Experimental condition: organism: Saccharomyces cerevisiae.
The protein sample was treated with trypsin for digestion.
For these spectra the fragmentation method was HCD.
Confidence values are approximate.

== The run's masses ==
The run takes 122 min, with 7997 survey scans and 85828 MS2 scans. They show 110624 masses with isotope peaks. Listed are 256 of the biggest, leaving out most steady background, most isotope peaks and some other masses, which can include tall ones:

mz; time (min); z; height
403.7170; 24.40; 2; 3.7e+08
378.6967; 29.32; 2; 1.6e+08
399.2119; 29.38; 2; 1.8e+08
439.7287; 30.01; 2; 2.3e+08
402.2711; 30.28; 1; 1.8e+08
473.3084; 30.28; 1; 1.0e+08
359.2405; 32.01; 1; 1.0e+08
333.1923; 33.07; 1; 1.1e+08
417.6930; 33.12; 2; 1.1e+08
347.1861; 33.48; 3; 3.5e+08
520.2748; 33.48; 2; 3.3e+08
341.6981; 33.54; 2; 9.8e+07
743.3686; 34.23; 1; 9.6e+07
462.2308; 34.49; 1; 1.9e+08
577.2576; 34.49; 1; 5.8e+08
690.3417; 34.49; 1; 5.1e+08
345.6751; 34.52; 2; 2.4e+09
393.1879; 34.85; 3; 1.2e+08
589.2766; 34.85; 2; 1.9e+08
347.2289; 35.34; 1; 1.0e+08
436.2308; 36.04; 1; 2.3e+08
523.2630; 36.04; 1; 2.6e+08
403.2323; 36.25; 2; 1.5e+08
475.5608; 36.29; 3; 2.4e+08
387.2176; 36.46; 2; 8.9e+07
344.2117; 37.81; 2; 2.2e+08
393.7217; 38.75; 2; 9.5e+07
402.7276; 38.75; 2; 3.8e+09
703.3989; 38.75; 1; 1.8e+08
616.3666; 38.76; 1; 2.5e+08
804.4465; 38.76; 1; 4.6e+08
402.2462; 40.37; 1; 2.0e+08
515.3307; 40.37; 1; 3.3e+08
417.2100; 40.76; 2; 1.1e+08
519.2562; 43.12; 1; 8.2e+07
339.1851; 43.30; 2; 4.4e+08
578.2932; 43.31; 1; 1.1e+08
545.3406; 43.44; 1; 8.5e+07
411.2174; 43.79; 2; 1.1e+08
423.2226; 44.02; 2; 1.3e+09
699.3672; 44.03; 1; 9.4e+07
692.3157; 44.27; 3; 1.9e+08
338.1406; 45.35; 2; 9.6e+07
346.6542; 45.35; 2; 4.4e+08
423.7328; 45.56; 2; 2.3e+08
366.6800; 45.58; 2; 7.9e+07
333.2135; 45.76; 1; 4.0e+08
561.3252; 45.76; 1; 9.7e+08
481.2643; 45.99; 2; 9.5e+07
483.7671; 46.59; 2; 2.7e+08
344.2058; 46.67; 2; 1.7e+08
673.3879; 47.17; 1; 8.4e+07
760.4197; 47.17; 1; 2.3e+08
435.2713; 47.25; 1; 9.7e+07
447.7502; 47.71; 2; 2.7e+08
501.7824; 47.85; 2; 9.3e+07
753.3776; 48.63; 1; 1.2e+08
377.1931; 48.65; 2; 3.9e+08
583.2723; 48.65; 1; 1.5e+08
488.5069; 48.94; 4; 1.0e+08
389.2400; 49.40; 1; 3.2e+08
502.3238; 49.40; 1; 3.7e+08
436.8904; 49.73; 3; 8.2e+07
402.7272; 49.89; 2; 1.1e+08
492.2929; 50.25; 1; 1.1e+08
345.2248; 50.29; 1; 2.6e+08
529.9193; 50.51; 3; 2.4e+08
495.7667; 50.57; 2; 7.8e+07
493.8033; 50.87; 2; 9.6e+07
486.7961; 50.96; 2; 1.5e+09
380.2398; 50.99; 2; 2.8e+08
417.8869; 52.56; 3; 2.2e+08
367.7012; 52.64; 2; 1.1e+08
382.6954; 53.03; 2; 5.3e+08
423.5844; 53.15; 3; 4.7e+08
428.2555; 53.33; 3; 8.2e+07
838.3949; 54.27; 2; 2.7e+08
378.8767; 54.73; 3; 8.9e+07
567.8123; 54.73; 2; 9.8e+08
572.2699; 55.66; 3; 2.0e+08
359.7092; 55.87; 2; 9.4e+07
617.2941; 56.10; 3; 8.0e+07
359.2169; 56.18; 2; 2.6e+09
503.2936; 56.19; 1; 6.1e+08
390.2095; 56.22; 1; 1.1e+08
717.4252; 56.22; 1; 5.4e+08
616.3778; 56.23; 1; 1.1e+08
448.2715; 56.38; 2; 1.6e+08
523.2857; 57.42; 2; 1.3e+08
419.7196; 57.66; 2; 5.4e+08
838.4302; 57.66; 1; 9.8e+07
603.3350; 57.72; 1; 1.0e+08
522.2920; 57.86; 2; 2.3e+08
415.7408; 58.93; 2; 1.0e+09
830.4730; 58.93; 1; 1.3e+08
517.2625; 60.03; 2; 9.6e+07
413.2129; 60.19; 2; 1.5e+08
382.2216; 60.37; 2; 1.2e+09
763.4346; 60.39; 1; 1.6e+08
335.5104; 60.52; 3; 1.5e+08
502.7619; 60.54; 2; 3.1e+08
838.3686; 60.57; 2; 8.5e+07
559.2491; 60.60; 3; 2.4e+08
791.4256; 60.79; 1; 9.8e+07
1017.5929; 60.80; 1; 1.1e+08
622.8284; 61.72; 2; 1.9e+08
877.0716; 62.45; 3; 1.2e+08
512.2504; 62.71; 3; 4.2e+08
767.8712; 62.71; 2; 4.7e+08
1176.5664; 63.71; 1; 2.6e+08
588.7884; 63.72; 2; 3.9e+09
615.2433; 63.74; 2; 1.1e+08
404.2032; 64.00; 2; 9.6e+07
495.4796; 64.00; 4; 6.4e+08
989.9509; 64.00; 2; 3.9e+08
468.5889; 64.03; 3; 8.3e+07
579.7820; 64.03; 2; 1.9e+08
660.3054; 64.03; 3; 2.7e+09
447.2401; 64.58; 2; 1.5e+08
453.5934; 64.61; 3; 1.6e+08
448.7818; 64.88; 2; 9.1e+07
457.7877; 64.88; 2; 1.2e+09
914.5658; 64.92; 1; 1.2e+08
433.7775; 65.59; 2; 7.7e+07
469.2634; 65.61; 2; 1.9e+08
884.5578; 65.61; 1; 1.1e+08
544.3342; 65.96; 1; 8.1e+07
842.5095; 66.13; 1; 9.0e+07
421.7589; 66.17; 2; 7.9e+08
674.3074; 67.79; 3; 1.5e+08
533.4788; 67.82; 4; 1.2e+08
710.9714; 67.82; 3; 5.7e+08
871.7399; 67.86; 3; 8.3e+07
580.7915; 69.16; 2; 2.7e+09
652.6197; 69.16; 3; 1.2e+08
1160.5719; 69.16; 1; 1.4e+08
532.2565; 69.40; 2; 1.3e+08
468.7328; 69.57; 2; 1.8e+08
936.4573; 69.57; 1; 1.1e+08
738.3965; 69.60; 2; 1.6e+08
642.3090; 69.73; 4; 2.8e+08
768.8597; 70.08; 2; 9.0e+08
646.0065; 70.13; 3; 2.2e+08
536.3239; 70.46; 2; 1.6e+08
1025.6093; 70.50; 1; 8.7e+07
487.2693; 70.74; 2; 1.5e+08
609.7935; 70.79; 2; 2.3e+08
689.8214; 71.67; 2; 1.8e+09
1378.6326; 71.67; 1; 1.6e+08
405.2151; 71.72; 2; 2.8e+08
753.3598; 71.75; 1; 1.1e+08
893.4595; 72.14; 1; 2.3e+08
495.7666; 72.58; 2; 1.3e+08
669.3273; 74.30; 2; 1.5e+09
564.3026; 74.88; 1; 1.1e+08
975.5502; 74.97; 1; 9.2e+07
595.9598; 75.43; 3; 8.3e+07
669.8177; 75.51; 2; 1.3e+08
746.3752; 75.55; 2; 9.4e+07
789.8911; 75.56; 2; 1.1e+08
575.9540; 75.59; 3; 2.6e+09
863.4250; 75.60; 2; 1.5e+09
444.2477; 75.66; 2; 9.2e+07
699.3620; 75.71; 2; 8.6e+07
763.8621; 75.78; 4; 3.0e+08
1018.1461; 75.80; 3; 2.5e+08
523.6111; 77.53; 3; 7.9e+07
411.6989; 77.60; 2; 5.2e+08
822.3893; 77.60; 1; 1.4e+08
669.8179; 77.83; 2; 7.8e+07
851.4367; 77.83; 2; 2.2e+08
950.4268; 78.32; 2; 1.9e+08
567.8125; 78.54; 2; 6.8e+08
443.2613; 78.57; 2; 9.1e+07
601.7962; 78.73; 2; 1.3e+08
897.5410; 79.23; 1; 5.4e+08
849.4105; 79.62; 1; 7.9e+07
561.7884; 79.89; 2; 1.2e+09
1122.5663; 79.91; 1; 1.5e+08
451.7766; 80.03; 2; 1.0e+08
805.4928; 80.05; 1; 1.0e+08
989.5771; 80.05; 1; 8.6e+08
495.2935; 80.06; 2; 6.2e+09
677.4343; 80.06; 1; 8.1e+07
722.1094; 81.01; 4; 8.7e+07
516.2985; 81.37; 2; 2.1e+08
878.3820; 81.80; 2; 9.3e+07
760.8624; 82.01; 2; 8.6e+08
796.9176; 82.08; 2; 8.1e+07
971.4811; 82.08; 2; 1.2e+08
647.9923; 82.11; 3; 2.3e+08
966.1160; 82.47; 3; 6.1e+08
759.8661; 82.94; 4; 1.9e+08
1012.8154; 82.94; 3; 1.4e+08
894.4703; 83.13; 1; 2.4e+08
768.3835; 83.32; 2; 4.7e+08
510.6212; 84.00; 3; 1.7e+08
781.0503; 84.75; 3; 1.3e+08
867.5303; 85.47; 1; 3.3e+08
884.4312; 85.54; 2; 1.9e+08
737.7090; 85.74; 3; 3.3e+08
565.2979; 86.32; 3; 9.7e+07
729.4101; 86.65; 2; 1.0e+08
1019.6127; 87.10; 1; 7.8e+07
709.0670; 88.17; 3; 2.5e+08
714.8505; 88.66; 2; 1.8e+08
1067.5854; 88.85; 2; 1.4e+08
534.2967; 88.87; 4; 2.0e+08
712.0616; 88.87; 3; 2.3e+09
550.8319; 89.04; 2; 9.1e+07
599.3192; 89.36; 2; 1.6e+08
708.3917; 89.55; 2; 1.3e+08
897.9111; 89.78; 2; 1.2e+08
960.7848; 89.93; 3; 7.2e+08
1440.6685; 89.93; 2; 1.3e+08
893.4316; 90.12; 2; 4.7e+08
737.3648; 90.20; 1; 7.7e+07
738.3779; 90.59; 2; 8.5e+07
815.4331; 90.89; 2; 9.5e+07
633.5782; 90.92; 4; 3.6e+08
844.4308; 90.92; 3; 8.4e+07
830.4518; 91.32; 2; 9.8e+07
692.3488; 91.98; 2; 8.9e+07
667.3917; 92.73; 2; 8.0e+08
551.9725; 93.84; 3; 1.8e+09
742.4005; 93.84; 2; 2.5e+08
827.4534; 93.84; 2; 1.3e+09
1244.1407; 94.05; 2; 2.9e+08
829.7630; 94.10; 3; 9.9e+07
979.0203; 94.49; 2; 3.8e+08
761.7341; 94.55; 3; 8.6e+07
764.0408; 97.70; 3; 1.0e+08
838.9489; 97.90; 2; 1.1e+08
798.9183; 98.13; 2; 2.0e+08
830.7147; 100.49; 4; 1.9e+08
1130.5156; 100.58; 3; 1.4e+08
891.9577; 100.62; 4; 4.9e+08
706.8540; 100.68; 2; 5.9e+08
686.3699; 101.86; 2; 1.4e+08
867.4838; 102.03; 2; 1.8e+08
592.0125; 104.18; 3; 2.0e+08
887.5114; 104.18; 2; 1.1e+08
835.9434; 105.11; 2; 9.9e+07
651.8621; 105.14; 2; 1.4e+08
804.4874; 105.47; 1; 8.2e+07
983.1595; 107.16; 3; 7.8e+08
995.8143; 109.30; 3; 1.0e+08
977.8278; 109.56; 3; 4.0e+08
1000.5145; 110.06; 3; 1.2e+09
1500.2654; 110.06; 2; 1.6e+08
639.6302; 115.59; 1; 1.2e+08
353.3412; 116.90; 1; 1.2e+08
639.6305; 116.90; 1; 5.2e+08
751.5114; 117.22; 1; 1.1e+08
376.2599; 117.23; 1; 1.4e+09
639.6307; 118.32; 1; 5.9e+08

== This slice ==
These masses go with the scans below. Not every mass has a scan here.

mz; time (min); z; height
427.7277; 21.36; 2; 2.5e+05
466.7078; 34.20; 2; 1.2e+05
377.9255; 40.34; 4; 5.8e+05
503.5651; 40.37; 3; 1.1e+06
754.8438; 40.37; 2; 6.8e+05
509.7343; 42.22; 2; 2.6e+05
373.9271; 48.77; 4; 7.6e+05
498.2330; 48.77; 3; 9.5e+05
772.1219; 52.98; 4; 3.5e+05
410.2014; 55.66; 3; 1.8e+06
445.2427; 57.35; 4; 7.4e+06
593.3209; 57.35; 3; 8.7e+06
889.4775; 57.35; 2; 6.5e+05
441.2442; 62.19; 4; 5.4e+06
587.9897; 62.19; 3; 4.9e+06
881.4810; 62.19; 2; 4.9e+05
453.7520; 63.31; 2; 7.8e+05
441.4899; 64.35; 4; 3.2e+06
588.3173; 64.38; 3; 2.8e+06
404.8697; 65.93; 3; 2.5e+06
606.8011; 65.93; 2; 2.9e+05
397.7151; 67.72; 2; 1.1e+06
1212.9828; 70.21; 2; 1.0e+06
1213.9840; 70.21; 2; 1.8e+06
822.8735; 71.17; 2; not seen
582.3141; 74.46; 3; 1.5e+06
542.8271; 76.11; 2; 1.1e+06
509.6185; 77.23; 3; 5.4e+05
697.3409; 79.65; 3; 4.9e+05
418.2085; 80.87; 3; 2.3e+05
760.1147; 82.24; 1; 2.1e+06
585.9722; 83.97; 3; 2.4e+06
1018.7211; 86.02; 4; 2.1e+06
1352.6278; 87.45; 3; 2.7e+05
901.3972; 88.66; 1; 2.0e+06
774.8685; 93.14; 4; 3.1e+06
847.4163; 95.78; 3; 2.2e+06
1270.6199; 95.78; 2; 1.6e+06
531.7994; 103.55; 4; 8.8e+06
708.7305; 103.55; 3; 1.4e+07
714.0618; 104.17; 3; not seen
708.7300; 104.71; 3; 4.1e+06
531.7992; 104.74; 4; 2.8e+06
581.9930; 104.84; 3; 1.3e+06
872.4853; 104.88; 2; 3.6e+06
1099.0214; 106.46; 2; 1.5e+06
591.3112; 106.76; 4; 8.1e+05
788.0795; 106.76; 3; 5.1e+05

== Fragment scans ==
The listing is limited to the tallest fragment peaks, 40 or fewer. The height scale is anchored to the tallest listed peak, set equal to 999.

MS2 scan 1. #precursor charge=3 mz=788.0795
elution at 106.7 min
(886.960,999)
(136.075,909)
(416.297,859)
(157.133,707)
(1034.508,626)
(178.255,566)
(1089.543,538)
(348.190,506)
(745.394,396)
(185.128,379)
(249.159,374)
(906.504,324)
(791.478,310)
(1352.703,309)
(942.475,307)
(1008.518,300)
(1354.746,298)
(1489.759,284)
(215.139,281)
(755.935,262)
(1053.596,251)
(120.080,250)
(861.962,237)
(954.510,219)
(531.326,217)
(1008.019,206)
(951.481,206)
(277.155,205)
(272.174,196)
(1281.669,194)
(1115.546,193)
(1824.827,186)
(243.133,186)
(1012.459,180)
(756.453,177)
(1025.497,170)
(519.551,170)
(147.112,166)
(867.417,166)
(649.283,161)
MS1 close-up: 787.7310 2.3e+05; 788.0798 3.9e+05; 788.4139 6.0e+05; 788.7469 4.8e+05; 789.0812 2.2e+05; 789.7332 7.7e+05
First choice: ALYLEPWHADIFDFIDIRK [99%]
Annotated peaks: 886.96 y14 2+, 136.08 Y immonium, 416.30 y3, 157.13 a2, 1089.54 y17 2+, 348.19 b3, 745.39 y12 2+, 185.13 b2, 249.16 int. LY-CO, 906.50 y7, 791.48 y6, 1352.70 y11, 942.48 y15-H2O 2+, 1008.52 y16 2+ iso1, 1489.76 y12, 215.14 int. LE-CO, 120.08 F immonium, 531.33 y4, 1008.02 y16 2+, 951.48 y15 2+, 277.16 int. LY, 1281.67 y10, 243.13 int. LE, 147.11 y1

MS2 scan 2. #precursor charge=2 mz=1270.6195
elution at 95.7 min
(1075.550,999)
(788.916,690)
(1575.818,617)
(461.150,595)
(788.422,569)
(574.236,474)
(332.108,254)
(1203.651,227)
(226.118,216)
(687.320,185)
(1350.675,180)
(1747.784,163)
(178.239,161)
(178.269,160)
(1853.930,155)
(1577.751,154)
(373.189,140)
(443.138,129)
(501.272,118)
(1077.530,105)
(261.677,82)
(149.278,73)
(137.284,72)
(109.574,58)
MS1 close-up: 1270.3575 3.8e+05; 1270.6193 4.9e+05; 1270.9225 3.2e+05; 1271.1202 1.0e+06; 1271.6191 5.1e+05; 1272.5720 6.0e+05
First choice: (ac)-SSEDIIYDPQFKPVQGIYENR [90%]
Annotated peaks: 1075.55 y9, 1575.82 y13, 461.15 b4, 788.42 y13 2+, 574.24 b5, 332.11 int. SED, 1203.65 y10, 226.12 int. PQ, 687.32 b6, 1853.93 y15, 373.19 int. PQF, 443.14 b4-H2O

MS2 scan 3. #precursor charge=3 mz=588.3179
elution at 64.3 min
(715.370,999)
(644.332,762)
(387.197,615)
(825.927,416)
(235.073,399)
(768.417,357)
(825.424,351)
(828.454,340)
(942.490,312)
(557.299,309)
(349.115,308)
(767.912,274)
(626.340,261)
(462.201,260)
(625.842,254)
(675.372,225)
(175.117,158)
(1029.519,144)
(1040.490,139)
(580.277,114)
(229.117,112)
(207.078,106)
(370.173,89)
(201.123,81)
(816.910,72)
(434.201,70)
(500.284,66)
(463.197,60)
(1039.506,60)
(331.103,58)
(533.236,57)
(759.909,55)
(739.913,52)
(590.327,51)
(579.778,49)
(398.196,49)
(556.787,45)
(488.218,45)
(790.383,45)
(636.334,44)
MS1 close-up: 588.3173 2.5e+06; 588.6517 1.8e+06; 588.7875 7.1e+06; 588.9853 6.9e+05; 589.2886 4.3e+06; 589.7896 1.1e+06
First choice: IN(deam)GQVAERPQHLIMR [90%]
Annotated peaks: 825.93 y14 2+ iso1, 768.42 y13 2+ iso1, 825.42 y14 2+, 767.91 y13 2+, 626.34 y10 2+ iso1, 625.84 y10 2+, 675.37 y11 2+, 175.12 y1, 229.12 b2, 201.12 a2, 816.91 y14-NH3 2+, 590.33 y9 2+

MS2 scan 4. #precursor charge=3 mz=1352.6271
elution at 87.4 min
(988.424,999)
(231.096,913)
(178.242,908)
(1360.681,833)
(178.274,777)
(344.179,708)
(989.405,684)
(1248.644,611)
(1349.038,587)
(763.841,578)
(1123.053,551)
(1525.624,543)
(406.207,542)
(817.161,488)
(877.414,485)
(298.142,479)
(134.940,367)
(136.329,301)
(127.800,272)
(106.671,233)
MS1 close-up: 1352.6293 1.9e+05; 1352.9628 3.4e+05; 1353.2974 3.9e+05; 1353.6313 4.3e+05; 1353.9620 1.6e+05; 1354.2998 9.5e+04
First choice: TEILPHVNDEVLPAEYELNQPEPEHC[+71.0371]PGPESDMAGK [60%]
Annotated peaks: 988.42 y10, 231.10 b2, 1360.68 b12, 344.18 b3, 1525.62 y14, 406.21 y4

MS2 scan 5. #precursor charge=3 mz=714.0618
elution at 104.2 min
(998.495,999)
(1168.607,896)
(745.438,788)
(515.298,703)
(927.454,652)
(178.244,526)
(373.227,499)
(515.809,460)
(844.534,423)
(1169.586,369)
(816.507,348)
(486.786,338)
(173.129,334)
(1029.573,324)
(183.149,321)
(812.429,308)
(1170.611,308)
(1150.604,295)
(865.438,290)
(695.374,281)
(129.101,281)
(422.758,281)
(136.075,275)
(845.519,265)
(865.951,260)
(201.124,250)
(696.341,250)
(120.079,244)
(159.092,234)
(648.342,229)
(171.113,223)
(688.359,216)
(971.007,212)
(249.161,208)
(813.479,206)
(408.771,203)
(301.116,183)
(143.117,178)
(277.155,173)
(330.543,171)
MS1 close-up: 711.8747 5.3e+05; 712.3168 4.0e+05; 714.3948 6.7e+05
First choice: HRPIALGVQGLADTFM(diox)LLR [40%]
Annotated peaks: 998.50 y8, 1168.61 y10, 745.44 b7, 515.30 b10 2+, 927.45 y7, 373.23 b7 2+, 486.79 b9 2+, 1029.57 b10, 812.43 y6, 422.76 b8 2+, 120.08 F immonium, 171.11 int. LG, 143.12 int. LG-CO

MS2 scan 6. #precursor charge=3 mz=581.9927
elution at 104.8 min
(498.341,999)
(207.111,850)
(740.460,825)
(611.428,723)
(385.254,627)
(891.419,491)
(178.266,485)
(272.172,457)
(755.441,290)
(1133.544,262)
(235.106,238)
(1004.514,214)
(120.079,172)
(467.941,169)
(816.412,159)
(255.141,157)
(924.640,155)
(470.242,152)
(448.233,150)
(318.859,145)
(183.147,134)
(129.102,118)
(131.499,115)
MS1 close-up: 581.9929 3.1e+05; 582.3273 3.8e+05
First choice: SFNVEKDAIELLIPR [99%]
Annotated peaks: 498.34 y4, 207.11 a2, 740.46 y6, 611.43 y5, 385.25 y3, 891.42 b8, 272.17 y2, 755.44 y13 2+, 1133.54 b10, 235.11 b2, 1004.51 b9, 120.08 F immonium, 255.14 y2-NH3

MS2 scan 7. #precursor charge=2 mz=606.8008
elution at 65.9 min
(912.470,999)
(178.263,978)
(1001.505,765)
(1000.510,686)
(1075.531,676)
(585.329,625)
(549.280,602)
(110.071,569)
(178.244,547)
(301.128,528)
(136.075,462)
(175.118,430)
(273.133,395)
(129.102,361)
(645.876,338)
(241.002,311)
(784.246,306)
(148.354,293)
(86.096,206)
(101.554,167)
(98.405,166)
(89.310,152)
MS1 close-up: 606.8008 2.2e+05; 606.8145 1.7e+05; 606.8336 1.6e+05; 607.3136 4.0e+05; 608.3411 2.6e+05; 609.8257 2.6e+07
First choice: HYAGIDMLHR [90%]
Annotated peaks: 912.47 y8, 1075.53 y9, 110.07 H immonium, 301.13 b2, 136.08 Y immonium, 175.12 y1, 273.13 a2, 86.10 L/I immonium

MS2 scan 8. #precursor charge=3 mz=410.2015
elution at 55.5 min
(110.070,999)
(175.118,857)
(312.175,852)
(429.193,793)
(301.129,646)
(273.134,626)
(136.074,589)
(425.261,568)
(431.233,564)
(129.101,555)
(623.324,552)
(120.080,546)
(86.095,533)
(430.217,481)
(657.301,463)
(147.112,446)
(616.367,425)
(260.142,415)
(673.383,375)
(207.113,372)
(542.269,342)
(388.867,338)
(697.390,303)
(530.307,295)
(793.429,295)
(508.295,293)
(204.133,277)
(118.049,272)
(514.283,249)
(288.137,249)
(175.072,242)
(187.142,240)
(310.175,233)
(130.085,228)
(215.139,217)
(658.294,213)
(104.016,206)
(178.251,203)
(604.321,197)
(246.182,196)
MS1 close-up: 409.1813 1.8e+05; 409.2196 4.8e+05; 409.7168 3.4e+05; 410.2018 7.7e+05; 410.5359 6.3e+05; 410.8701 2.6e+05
First choice: HYAGIDM(ox)LHR [99%]
Annotated peaks: 110.07 H immonium, 175.12 y1, 312.18 y2, 429.19 b4, 301.13 b2, 273.13 a2, 136.07 Y immonium, 425.26 y3, 623.32 y5-CH4SO, 86.10 L/I immonium, 657.30 b6, 542.27 b5, 388.87 prec-CH4SO 3+, 793.43 y7-CH4SO, 508.30 y4-CH4SO

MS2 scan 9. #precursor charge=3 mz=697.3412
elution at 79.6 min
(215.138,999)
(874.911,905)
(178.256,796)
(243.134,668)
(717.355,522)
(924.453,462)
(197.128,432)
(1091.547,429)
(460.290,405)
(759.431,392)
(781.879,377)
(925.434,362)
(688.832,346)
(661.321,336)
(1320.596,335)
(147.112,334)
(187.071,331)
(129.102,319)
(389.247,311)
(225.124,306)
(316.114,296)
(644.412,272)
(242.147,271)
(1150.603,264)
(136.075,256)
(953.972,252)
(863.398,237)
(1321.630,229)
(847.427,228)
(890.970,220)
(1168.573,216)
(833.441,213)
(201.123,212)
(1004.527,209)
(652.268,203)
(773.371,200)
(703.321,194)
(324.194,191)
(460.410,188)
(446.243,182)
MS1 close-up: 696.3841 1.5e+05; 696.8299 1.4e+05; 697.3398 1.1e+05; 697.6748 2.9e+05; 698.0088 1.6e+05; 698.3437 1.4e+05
First choice: ELVGEELNDSNMDALAGGKK [99%]
Annotated peaks: 215.14 a2, 874.91 y17 2+, 243.13 b2, 717.36 y14 2+, 924.45 y18 2+, 1091.55 y11, 460.29 y5, 759.43 y8, 781.88 y15 2+, 1320.60 y13, 147.11 y1, 187.07 int. GE, 129.10 y1-H2O, 389.25 y4, 225.12 b2-H2O, 316.11 int. GEE, 644.41 y7, 1004.53 y10, 773.37 y15-NH3 2+, 324.19 b3-H2O

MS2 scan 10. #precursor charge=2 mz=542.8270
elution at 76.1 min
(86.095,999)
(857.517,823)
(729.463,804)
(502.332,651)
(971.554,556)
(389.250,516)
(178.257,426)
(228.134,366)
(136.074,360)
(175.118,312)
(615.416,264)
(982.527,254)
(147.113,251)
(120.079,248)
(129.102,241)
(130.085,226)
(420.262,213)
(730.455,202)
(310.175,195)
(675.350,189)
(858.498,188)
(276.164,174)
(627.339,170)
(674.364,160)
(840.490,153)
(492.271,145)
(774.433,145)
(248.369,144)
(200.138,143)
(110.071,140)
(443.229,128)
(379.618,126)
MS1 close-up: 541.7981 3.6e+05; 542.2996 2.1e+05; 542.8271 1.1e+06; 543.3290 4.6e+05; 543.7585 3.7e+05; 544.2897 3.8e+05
First choice: INQNLLLTR [99%]
Annotated peaks: 86.10 L/I immonium, 857.52 y7, 729.46 y6, 502.33 y4, 971.55 y8, 389.25 y3, 228.13 b2, 175.12 y1, 615.42 y5, 420.26 y7-H2O 2+, 276.16 y2, 840.49 y7-NH3, 200.14 a2

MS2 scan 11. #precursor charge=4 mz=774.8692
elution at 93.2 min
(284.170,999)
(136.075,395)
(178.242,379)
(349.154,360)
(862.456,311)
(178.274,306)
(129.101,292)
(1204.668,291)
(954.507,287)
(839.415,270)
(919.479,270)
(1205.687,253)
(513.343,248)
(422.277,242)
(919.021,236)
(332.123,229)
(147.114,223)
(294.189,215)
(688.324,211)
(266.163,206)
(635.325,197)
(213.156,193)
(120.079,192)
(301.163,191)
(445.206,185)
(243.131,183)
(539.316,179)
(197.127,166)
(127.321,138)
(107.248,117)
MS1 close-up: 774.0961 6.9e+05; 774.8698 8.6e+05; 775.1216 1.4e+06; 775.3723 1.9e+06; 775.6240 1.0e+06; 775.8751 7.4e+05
First choice: unassigned

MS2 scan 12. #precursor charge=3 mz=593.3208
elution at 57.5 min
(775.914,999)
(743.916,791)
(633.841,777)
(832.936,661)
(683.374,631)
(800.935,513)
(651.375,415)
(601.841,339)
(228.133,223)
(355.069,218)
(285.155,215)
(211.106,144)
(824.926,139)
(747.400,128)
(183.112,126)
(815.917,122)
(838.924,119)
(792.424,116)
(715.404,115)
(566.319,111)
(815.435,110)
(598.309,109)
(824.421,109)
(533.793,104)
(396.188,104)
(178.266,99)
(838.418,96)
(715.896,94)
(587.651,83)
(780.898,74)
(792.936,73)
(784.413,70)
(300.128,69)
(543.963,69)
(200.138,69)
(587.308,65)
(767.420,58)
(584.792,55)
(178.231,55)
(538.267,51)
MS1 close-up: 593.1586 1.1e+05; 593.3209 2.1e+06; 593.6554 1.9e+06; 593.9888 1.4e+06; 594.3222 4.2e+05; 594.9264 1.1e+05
First choice: INGQVAERPQHLIM(ox)R [90%]
Annotated peaks: 775.91 y13 2+, 743.92 y13-CH4SO 2+, 633.84 y10 2+, 832.94 y14 2+, 683.37 y11 2+, 800.94 y14-CH4SO 2+, 651.38 y11-CH4SO 2+, 601.84 y10-CH4SO 2+, 228.13 b2, 285.16 b3, 211.11 b2-NH3, 824.93 y14-NH3 2+ iso1, 747.40 y12 2+, 715.40 y12-CH4SO 2+, 824.42 y14-NH3 2+, 533.79 y8 2+, 396.19 b4-NH3, 587.65 prec-NH3 3+, 300.13 int. NGQ, 200.14 a2

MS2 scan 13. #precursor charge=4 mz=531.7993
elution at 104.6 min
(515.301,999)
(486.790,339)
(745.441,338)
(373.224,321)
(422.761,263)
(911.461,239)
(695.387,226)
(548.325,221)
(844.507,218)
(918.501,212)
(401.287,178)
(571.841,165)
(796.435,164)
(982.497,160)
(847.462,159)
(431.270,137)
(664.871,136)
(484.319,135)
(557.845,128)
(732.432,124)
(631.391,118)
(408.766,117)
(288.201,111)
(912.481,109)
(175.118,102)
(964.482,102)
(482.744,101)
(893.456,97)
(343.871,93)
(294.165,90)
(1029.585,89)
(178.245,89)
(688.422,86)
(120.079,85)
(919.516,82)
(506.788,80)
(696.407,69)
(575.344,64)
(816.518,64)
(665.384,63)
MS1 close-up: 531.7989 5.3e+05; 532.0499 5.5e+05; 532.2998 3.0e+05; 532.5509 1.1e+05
First choice: HRPIALGVQGLADTFM(ox)LLR [99%]
Annotated peaks: 515.30 b10 2+, 486.79 b9 2+, 745.44 b7, 373.22 b7 2+, 422.76 b8 2+, 911.46 y7, 695.39 y5, 548.33 y4, 844.51 b8, 918.50 y8-CH4SO, 401.29 y3, 571.84 b11 2+, 796.44 y6, 982.50 y8, 847.46 y7-CH4SO, 664.87 b13 2+, 484.32 y4-CH4SO, 732.43 y6-CH4SO, 631.39 y5-CH4SO, 288.20 y2, 175.12 y1, 964.48 y8-H2O, 482.74 y8-H2O 2+, 893.46 y7-H2O, 343.87 b10 3+, 294.17 b2, 1029.59 b10, 688.42 b6, 120.08 F immonium, 506.79 b10-NH3 2+, 575.34 b5, 816.52 a8

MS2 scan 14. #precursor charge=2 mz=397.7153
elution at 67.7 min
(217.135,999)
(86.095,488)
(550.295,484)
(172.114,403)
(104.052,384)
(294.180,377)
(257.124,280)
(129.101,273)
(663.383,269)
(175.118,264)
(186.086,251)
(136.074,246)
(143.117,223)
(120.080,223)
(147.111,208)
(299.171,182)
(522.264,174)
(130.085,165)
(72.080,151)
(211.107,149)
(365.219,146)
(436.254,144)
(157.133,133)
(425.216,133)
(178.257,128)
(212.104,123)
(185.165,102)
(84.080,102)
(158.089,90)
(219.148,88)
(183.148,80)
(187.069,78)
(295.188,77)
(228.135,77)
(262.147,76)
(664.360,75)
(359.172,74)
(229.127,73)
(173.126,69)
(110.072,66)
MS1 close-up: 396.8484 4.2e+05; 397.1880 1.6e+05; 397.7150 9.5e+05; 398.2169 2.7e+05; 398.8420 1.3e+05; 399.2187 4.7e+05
First choice: MLNAAFK [99%]
Annotated peaks: 217.14 a2, 86.10 L/I immonium, 550.30 y5, 104.05 M immonium, 294.18 y2, 257.12 int. NAA, 129.10 y1-H2O, 663.38 y6, 186.09 int. NA, 120.08 F immonium, 147.11 y1, 299.17 int. LNA, 130.09 y1-NH3, 365.22 y3, 436.25 y4, 84.08 K-NH3 immonium, 228.14 int. LN, 359.17 b3

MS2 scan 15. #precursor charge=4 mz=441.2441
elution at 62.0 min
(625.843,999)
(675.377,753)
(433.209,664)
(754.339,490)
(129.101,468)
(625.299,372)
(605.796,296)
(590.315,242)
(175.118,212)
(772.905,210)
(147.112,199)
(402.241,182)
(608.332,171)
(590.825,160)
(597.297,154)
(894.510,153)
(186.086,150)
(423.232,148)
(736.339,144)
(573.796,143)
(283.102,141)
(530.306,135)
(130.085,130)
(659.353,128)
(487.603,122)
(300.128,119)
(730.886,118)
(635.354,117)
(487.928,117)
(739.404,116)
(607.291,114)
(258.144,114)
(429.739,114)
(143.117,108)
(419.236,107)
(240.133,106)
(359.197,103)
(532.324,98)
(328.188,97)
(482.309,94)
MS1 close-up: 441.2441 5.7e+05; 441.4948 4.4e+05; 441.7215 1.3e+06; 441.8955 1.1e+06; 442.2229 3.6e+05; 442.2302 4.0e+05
Against scan 3, the neutral mass is about 0.98 Da lighter. The peaks in common include that scan's y1, y9 2+, y10 2+ and y11 2+.
First choice: INGQVAERPQHLIMR [99%]
Annotated peaks: 625.84 y10 2+, 675.38 y11 2+, 590.32 y9 2+, 175.12 y1, 894.51 y7, 300.13 int. NGQ, 730.89 y12-NH3 2+, 739.40 y12 2+, 419.24 y3, 532.32 y4

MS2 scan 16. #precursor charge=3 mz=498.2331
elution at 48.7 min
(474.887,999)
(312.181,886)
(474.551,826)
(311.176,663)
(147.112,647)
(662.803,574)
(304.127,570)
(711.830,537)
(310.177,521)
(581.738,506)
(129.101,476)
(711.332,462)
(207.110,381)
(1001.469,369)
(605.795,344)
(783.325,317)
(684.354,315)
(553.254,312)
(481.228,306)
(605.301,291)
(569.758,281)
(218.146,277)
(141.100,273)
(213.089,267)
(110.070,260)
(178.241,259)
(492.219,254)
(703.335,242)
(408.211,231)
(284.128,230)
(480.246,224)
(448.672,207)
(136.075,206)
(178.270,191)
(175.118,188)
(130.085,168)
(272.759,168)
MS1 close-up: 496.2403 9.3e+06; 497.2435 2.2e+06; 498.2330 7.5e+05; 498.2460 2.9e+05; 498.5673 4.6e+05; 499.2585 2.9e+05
First choice: APDAHADMGTHEIK [99%]
Annotated peaks: 474.89 y13 3+ iso1, 474.55 y13 3+, 147.11 y1, 662.80 y12 2+, 711.83 y13 2+ iso1, 129.10 y1-H2O, 711.33 y13 2+, 1001.47 y9, 684.35 y6, 569.76 y10 2+, 141.10 a2, 110.07 H immonium, 492.22 b5, 408.21 y7 2+, 284.13 b3, 130.09 y1-NH3

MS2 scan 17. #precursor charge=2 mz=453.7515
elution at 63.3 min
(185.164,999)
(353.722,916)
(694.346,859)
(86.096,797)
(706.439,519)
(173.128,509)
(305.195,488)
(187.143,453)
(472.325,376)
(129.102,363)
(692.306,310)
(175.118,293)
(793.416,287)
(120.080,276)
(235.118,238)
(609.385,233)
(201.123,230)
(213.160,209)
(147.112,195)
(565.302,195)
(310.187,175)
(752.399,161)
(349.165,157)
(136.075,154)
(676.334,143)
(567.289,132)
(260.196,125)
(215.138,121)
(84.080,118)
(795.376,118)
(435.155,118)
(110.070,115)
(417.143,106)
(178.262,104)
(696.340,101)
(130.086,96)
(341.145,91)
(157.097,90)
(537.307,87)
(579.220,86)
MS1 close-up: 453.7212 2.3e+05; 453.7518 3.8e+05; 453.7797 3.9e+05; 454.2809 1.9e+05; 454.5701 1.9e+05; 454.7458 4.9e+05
First choice: LVESSMIK [90%]
Annotated peaks: 185.16 a2, 694.35 y6, 86.10 L/I immonium, 129.10 y1-H2O, 793.42 y7, 213.16 b2, 147.11 y1, 565.30 y5, 676.33 y6-H2O, 260.20 y2, 84.08 K-NH3 immonium, 435.16 int. ESSM, 130.09 y1-NH3

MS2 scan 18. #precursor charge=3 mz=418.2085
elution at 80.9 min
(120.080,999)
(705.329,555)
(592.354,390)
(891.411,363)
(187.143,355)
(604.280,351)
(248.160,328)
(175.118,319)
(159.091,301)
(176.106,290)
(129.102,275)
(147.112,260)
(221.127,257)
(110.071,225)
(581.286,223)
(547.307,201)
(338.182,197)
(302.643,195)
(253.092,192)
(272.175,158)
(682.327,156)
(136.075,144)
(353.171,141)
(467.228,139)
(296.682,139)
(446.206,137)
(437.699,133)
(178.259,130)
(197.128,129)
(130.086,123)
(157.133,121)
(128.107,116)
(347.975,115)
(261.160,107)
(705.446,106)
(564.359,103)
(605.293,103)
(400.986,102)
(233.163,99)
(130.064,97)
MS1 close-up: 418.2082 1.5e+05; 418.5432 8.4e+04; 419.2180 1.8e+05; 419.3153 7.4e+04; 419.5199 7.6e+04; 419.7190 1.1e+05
First choice: FTLWTHEYR [99%]
Annotated peaks: 120.08 F immonium, 705.33 y5, 891.41 y6, 604.28 y4, 175.12 y1, 159.09 W immonium, 221.13 a2, 110.07 H immonium, 338.18 y2, 302.64 y4 2+, 136.08 Y immonium, 353.17 y5 2+, 467.23 y3, 446.21 y6 2+, 437.70 y6-NH3 2+

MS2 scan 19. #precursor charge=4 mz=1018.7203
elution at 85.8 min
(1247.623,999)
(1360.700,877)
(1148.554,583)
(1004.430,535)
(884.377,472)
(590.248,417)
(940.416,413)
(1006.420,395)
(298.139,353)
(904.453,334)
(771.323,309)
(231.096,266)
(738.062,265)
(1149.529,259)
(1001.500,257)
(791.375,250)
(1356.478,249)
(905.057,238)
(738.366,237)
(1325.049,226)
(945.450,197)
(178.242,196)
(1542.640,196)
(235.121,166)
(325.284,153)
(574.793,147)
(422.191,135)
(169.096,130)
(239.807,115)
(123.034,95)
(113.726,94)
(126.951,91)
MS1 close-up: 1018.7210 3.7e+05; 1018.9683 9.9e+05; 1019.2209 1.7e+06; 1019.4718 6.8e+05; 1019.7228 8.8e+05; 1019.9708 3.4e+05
First choice: TEILPHVNDEVLPAEYELNQPEPEHC[+71.0371]PGPESDM[+15.9949]AGK [60%]
Annotated peaks: 1247.62 b11, 1360.70 b12, 1148.55 b10, 1004.43 y10, 884.38 y16 2+, 590.25 int. PAEYE, 298.14 int. PAE, 771.32 y14 2+, 231.10 b2, 1001.50 b9-H2O, 574.79 b10 2+, 169.10 int. PA

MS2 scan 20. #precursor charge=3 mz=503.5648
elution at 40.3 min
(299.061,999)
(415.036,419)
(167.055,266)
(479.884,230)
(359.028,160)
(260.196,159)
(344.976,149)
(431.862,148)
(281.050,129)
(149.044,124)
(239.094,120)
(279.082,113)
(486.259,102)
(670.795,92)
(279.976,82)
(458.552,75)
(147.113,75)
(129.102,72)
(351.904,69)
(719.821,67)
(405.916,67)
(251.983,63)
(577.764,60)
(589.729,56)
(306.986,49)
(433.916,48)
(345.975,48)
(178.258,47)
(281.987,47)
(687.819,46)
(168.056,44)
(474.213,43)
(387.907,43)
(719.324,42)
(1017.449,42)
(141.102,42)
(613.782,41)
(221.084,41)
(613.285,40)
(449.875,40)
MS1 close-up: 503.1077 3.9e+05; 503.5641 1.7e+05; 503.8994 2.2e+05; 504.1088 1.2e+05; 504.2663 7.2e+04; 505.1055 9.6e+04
Relative to scan 16, the neutral mass is about 16.00 Da heavier. The peaks in common include scan 16's y1. Shifted by that mass, divided by the ion's charge: that scan's y10 2+ to 577.76, y12 2+ to 670.80, y13 2+ to 719.32, y13 3+ to 479.88.
First choice: APDAHADM(ox)GTHEIK [90%]
Annotated peaks: 479.88 y13 3+, 260.20 y2, 670.80 y12 2+, 147.11 y1, 129.10 y1-H2O, 719.82 y13 2+ iso1, 577.76 y10 2+, 474.21 b5-H2O, 719.32 y13 2+, 141.10 a2, 613.78 y11 2+ iso1, 613.29 y11 2+

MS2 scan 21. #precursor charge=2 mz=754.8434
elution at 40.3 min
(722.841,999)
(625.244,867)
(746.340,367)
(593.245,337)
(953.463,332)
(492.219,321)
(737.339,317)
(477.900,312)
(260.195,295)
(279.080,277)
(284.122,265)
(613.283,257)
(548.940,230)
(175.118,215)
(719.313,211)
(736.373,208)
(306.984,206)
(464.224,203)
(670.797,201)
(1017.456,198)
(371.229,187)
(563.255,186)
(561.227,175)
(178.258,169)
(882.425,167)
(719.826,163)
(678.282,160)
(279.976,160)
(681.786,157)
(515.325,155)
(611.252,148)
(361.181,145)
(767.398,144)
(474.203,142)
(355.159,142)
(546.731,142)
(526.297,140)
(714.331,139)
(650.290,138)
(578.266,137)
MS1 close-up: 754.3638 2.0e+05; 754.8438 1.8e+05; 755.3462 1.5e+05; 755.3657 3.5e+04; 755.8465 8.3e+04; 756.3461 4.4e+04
The same neutral mass as scan 20, at another charge and at about the same time. The peaks in common include scan 20's y2, y11 2+, y12 2+ and y13 2+.
First choice: APDAHADM(ox)GTHEIK [99%]
Annotated peaks: 722.84 prec-CH4SO 2+, 625.24 b12 2+, 953.46 y9-CH4SO, 492.22 b5, 260.20 y2, 284.12 b3, 613.28 y11 2+, 719.31 y13 2+, 464.22 a5, 670.80 y12 2+, 1017.46 y9, 371.23 y3-H2O, 563.26 b6, 882.43 y8-CH4SO, 678.28 b7, 681.79 b13 2+, 767.40 y7-CH4SO, 474.20 b5-H2O, 355.16 b4, 526.30 y4

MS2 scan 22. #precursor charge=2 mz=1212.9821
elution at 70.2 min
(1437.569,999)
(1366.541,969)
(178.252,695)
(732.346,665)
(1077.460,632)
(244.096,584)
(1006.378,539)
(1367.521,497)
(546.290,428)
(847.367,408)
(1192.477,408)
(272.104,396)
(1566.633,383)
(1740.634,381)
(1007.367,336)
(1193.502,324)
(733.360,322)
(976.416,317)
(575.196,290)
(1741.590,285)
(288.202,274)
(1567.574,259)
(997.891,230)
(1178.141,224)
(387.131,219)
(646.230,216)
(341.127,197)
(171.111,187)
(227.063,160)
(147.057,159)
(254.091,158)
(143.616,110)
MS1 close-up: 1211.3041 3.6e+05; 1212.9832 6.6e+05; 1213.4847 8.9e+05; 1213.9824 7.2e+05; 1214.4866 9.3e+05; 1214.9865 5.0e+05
First choice: AVQDPC[+71.0371]C[+71.0371]EAC[+71.0371]DTEDADEELR [90%]
Annotated peaks: 1437.57 y12, 1366.54 y11, 732.35 y6, 1077.46 y9, 1006.38 y16 2+, 546.29 y4, 847.37 y7, 1192.48 y10, 272.10 int. PC[+71.0371], 1566.63 y13, 1740.63 y14, 976.42 y8, 288.20 y2, 997.89 y16-NH3 2+, 387.13 int. DPC[+71.0371], 646.23 int. PC[+71.0371]C[+71.0371]EA, 171.11 b2

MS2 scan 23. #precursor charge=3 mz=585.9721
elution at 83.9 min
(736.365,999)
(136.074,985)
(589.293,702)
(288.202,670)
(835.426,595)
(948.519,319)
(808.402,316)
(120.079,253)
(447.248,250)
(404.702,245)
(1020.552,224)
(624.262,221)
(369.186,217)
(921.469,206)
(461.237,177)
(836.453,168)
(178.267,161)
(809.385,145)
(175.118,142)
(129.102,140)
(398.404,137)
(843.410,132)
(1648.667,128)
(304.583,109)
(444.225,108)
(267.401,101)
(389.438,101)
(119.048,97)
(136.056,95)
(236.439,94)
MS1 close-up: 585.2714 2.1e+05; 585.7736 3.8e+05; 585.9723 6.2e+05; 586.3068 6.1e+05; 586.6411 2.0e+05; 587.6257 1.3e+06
First choice: DNKEHLAIVFGEDIR [99%]
Annotated peaks: 736.37 y6, 589.29 y5, 288.20 y2, 835.43 y7, 948.52 y8, 808.40 b7, 120.08 F immonium, 404.70 b7 2+, 1020.55 b9, 624.26 b5, 369.19 b6 2+, 921.47 b8, 461.24 b8 2+, 175.12 y1

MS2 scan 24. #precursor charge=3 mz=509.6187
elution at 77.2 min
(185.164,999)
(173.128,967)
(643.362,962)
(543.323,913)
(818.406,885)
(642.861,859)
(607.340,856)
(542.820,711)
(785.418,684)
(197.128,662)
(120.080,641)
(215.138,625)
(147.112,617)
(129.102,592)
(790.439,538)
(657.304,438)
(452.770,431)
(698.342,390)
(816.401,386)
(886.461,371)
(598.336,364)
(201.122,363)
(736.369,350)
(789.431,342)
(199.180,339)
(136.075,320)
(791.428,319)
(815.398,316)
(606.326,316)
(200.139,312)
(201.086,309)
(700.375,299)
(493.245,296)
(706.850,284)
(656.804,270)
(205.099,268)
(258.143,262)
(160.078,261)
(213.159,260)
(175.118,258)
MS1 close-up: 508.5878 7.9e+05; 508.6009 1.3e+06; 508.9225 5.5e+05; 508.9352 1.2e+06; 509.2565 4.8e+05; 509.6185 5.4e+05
First choice: ELAESEIRPLIEK [90%]
Annotated peaks: 643.36 y11 2+ iso1, 543.32 y9 2+ iso1, 642.86 y11 2+, 607.34 y10 2+, 542.82 y9 2+, 215.14 a2, 147.11 y1, 129.10 y1-H2O, 598.34 y10-H2O 2+, 258.14 y2-H2O

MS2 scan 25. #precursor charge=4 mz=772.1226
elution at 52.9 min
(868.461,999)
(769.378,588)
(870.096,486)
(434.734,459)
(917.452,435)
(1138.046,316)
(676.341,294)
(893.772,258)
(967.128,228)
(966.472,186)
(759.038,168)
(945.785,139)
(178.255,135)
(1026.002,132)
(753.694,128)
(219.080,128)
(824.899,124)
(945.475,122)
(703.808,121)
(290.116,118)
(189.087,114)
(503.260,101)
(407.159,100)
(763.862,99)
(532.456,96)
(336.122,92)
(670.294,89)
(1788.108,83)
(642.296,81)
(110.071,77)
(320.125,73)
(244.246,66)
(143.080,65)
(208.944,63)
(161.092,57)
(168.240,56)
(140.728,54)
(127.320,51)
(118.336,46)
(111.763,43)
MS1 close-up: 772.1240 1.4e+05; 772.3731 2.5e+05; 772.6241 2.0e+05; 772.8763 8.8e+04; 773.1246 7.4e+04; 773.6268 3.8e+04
First choice: STM(ox)AAPVHPQQQQQPNAYSHPPAAGAQTR [90%]
Annotated peaks: 868.46 y9, 769.38 y15 2+, 870.10 y24 3+, 434.73 y9 2+, 917.45 y26 3+, 1138.05 y21 2+, 893.77 y25 3+, 966.47 y27 3+, 759.04 y21 3+, 219.08 int. M(ox)A, 824.90 y16-NH3 2+, 290.12 int. M(ox)AA, 189.09 b2, 503.26 y10 2+, 407.16 b4, 336.12 b3, 670.29 int. PNAYSH, 110.07 H immonium, 320.13 int. TM(ox)A, 143.08 int. AA, 161.09 a2

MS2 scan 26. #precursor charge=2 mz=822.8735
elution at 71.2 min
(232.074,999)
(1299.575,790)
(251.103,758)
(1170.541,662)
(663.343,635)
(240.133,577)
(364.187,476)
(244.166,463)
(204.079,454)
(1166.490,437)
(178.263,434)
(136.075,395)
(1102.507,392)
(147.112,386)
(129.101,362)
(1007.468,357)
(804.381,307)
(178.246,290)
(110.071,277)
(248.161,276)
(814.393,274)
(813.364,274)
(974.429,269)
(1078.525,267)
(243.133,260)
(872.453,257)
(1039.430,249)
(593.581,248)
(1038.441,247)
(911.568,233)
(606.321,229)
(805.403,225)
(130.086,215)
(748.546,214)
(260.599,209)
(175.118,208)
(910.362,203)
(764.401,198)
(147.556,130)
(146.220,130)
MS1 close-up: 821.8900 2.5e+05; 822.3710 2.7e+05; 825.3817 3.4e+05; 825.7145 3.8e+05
First choice: GC[+71.0371]IEYENTGPNFTK isolated at M+1 [90%]
Annotated peaks: 232.07 b2, 1299.58 y11, 1170.54 y10, 663.34 y6, 204.08 a2, 136.08 Y immonium, 147.11 y1, 129.10 y1-H2O, 1007.47 y9, 248.16 y2, 813.36 prec-H2O 2+, 243.13 int. IE, 606.32 y5, 130.09 y1-NH3, 764.40 y7

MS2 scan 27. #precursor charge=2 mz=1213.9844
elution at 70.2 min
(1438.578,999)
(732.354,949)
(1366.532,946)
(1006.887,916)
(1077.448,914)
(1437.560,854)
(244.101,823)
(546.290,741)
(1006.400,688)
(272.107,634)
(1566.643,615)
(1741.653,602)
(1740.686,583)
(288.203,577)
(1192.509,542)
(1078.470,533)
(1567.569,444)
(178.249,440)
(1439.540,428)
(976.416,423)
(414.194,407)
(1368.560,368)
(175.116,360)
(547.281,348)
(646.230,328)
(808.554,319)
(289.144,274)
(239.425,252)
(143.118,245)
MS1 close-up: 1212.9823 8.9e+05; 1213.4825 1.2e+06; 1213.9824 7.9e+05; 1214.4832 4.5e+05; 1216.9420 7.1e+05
First choice: AVQDPC[+71.0371]C[+71.0371]EAC[+71.0371]DTEDADEELR isolated at M+2 [90%]
Annotated peaks: 732.35 y6, 1366.53 y11, 1437.56 y12, 546.29 y4, 1006.40 y16 2+, 272.11 int. PC[+71.0371], 1566.64 y13, 1740.69 y14, 288.20 y2, 1192.51 y10, 976.42 y8, 414.19 b4, 175.12 y1, 646.23 int. PC[+71.0371]C[+71.0371]EA, 143.12 a2

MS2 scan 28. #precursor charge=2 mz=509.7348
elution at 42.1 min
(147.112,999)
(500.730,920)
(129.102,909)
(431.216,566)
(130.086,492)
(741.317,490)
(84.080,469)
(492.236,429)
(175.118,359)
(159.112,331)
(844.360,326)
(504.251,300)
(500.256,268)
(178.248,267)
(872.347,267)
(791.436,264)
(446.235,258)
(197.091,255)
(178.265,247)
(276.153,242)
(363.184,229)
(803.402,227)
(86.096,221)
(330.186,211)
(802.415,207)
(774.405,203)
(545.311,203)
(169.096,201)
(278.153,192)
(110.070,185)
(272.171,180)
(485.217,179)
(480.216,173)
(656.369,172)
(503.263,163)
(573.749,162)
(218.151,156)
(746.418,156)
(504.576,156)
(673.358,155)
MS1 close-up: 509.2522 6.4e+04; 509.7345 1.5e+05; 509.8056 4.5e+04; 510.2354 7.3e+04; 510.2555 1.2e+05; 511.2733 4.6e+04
First choice: (ac)-DSDRPQMK [85%]
Annotated peaks: 147.11 y1, 500.73 prec-H2O 2+, 129.10 y1-H2O, 431.22 y7 2+, 130.09 y1-NH3, 741.32 b6, 84.08 K-NH3 immonium, 844.36 a7, 872.35 b7, 330.19 y5 2+, 278.15 y2, 503.26 y4

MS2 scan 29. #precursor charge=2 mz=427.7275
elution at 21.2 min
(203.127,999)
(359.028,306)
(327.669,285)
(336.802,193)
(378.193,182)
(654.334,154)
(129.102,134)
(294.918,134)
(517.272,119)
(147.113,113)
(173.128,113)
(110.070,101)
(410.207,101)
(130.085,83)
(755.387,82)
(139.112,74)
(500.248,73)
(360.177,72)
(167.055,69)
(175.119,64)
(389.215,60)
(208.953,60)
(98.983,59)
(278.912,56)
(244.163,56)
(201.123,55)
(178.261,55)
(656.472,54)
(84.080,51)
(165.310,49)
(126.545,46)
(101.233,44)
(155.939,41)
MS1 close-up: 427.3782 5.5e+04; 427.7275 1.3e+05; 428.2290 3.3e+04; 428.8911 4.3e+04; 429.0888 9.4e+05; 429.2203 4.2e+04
First choice: VTHQNQK [98%]
Annotated peaks: 327.67 y5 2+, 378.19 y6 2+, 654.33 y5, 129.10 y1-H2O, 517.27 y4, 147.11 y1, 173.13 a2, 110.07 H immonium, 130.09 y1-NH3, 500.25 y4-NH3, 389.22 y3, 201.12 b2, 84.08 K-NH3 immonium

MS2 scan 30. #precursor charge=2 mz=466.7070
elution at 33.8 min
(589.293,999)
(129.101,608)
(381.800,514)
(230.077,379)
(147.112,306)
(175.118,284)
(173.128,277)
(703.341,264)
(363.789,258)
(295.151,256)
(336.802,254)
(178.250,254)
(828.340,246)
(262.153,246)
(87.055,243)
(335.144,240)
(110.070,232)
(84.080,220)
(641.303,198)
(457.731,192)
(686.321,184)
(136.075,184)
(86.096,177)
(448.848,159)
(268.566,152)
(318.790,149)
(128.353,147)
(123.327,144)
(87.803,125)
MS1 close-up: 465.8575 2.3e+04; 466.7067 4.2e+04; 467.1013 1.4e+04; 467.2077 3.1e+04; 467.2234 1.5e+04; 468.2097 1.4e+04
First choice: NDNPETSR [95%]
Annotated peaks: 589.29 y5, 230.08 b2, 175.12 y1, 703.34 y6, 295.15 y5 2+, 262.15 y2, 87.06 a1

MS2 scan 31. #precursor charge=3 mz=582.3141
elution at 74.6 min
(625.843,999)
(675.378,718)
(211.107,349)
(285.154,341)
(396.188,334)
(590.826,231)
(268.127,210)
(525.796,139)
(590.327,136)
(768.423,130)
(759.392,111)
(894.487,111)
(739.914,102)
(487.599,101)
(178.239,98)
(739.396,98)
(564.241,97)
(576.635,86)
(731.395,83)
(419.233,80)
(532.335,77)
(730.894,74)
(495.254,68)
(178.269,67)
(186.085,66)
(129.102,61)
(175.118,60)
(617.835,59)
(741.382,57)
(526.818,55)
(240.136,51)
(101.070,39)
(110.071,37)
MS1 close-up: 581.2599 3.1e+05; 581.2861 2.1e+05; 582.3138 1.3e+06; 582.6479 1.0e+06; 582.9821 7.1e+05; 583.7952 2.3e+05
First choice: IN(-nh3)GQVAERPQHLIMR [45%] or INGQ(-nh3)VAERPQHLIMR [30%]
Annotated peaks (best match): 625.84 y10 2+, 675.38 y11 2+, 211.11 b2, 285.15 int. GQV, 396.19 b4, 268.13 b3, 525.80 y8 2+, 590.33 y9 2+, 759.39 y13-NH3 2+, 894.49 y7, 739.40 y12 2+, 576.64 prec-NH3 3+, 731.40 y12-NH3 2+ iso1, 532.34 y4, 730.89 y12-NH3 2+, 495.25 b5, 186.09 int. GQ, 175.12 y1, 240.14 a3, 101.07 Q immonium, 110.07 H immonium

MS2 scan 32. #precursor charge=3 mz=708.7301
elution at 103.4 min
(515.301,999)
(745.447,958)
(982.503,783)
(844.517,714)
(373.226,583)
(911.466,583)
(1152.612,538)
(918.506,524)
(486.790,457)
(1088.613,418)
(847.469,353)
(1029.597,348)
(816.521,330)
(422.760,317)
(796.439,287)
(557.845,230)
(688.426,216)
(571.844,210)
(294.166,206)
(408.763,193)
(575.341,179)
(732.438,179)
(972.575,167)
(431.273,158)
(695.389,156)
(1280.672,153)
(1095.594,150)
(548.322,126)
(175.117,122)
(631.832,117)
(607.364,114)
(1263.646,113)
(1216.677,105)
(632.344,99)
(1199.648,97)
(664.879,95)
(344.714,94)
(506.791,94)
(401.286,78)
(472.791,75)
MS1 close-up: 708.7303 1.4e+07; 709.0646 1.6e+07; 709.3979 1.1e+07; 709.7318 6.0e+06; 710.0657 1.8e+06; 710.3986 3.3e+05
Same neutral mass as scan 13, in a different charge state. Recurring here: that scan's b13 2+, y1, y3, y4, y5, y6, y7 and y8.
First choice: HRPIALGVQGLADTFM(ox)LLR [99%]
Annotated peaks: 515.30 b10 2+, 745.45 b7, 982.50 y8, 844.52 b8, 373.23 b7 2+, 911.47 y7, 1152.61 y10, 918.51 y8-CH4SO, 486.79 b9 2+, 1088.61 y10-CH4SO, 847.47 y7-CH4SO, 1029.60 b10, 816.52 a8, 422.76 b8 2+, 796.44 y6, 688.43 b6, 571.84 b11 2+, 294.17 b2, 575.34 b5, 732.44 y6-CH4SO, 972.58 b9, 695.39 y5, 1280.67 y11, 1095.59 y9, 548.32 y4, 175.12 y1, 631.83 y11-H2O 2+, 607.36 b12 2+, 1263.65 y11-NH3, 664.88 b13 2+, 344.71 b6 2+, 506.79 b10-NH3 2+, 401.29 y3

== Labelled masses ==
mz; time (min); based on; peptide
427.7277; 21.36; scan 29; VTHQNQK
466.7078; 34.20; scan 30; NDNPETSR
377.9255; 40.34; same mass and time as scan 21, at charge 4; APDAHADM(ox)GTHEIK
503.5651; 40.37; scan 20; APDAHADM(ox)GTHEIK
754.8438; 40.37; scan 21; APDAHADM(ox)GTHEIK
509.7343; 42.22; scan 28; (ac)-DSDRPQMK
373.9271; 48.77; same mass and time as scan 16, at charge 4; APDAHADMGTHEIK
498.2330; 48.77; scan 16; APDAHADMGTHEIK
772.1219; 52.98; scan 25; STM(ox)AAPVHPQQQQQPNAYSHPPAAGAQTR
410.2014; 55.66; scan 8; HYAGIDM(ox)LHR
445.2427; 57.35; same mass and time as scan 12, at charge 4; INGQVAERPQHLIM(ox)R
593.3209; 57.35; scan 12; INGQVAERPQHLIM(ox)R
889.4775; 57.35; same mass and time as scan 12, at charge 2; INGQVAERPQHLIM(ox)R
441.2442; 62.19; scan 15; INGQVAERPQHLIMR
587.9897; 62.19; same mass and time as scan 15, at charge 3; INGQVAERPQHLIMR
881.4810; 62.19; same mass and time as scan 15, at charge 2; INGQVAERPQHLIMR
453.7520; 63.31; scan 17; LVESSMIK
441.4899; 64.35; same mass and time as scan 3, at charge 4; IN(deam)GQVAERPQHLIMR
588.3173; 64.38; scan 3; IN(deam)GQVAERPQHLIMR
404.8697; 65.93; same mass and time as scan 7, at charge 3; HYAGIDMLHR
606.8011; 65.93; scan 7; HYAGIDMLHR
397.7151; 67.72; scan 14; MLNAAFK
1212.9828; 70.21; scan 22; AVQDPC[+71.0371]C[+71.0371]EAC[+71.0371]DTEDADEELR
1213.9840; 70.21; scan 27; AVQDPC[+71.0371]C[+71.0371]EAC[+71.0371]DTEDADEELR isolated at M+2
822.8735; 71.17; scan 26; GC[+71.0371]IEYENTGPNFTK isolated at M+1
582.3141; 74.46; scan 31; IN(-nh3)GQVAERPQHLIMR (only a guess)
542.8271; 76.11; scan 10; INQNLLLTR
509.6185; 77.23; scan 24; ELAESEIRPLIEK
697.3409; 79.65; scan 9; ELVGEELNDSNMDALAGGKK
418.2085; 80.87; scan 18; FTLWTHEYR
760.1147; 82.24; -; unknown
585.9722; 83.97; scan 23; DNKEHLAIVFGEDIR
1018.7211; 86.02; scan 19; TEILPHVNDEVLPAEYELNQPEPEHC[+71.0371]PGPESDM[+15.9949]AGK (uncertain)
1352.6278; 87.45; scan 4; TEILPHVNDEVLPAEYELNQPEPEHC[+71.0371]PGPESDMAGK (uncertain)
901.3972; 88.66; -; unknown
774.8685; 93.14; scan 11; unknown
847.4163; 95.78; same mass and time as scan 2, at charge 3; (ac)-SSEDIIYDPQFKPVQGIYENR
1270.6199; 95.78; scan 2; (ac)-SSEDIIYDPQFKPVQGIYENR
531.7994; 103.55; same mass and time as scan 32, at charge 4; HRPIALGVQGLADTFM(ox)LLR
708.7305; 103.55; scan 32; HRPIALGVQGLADTFM(ox)LLR
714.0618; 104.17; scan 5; HRPIALGVQGLADTFM(diox)LLR (only a guess)
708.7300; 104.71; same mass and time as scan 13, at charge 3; HRPIALGVQGLADTFM(ox)LLR
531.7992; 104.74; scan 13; HRPIALGVQGLADTFM(ox)LLR
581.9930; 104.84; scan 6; SFNVEKDAIELLIPR
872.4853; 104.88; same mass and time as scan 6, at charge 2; SFNVEKDAIELLIPR
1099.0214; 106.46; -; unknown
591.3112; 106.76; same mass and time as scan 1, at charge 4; ALYLEPWHADIFDFIDIRK
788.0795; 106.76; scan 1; ALYLEPWHADIFDFIDIRK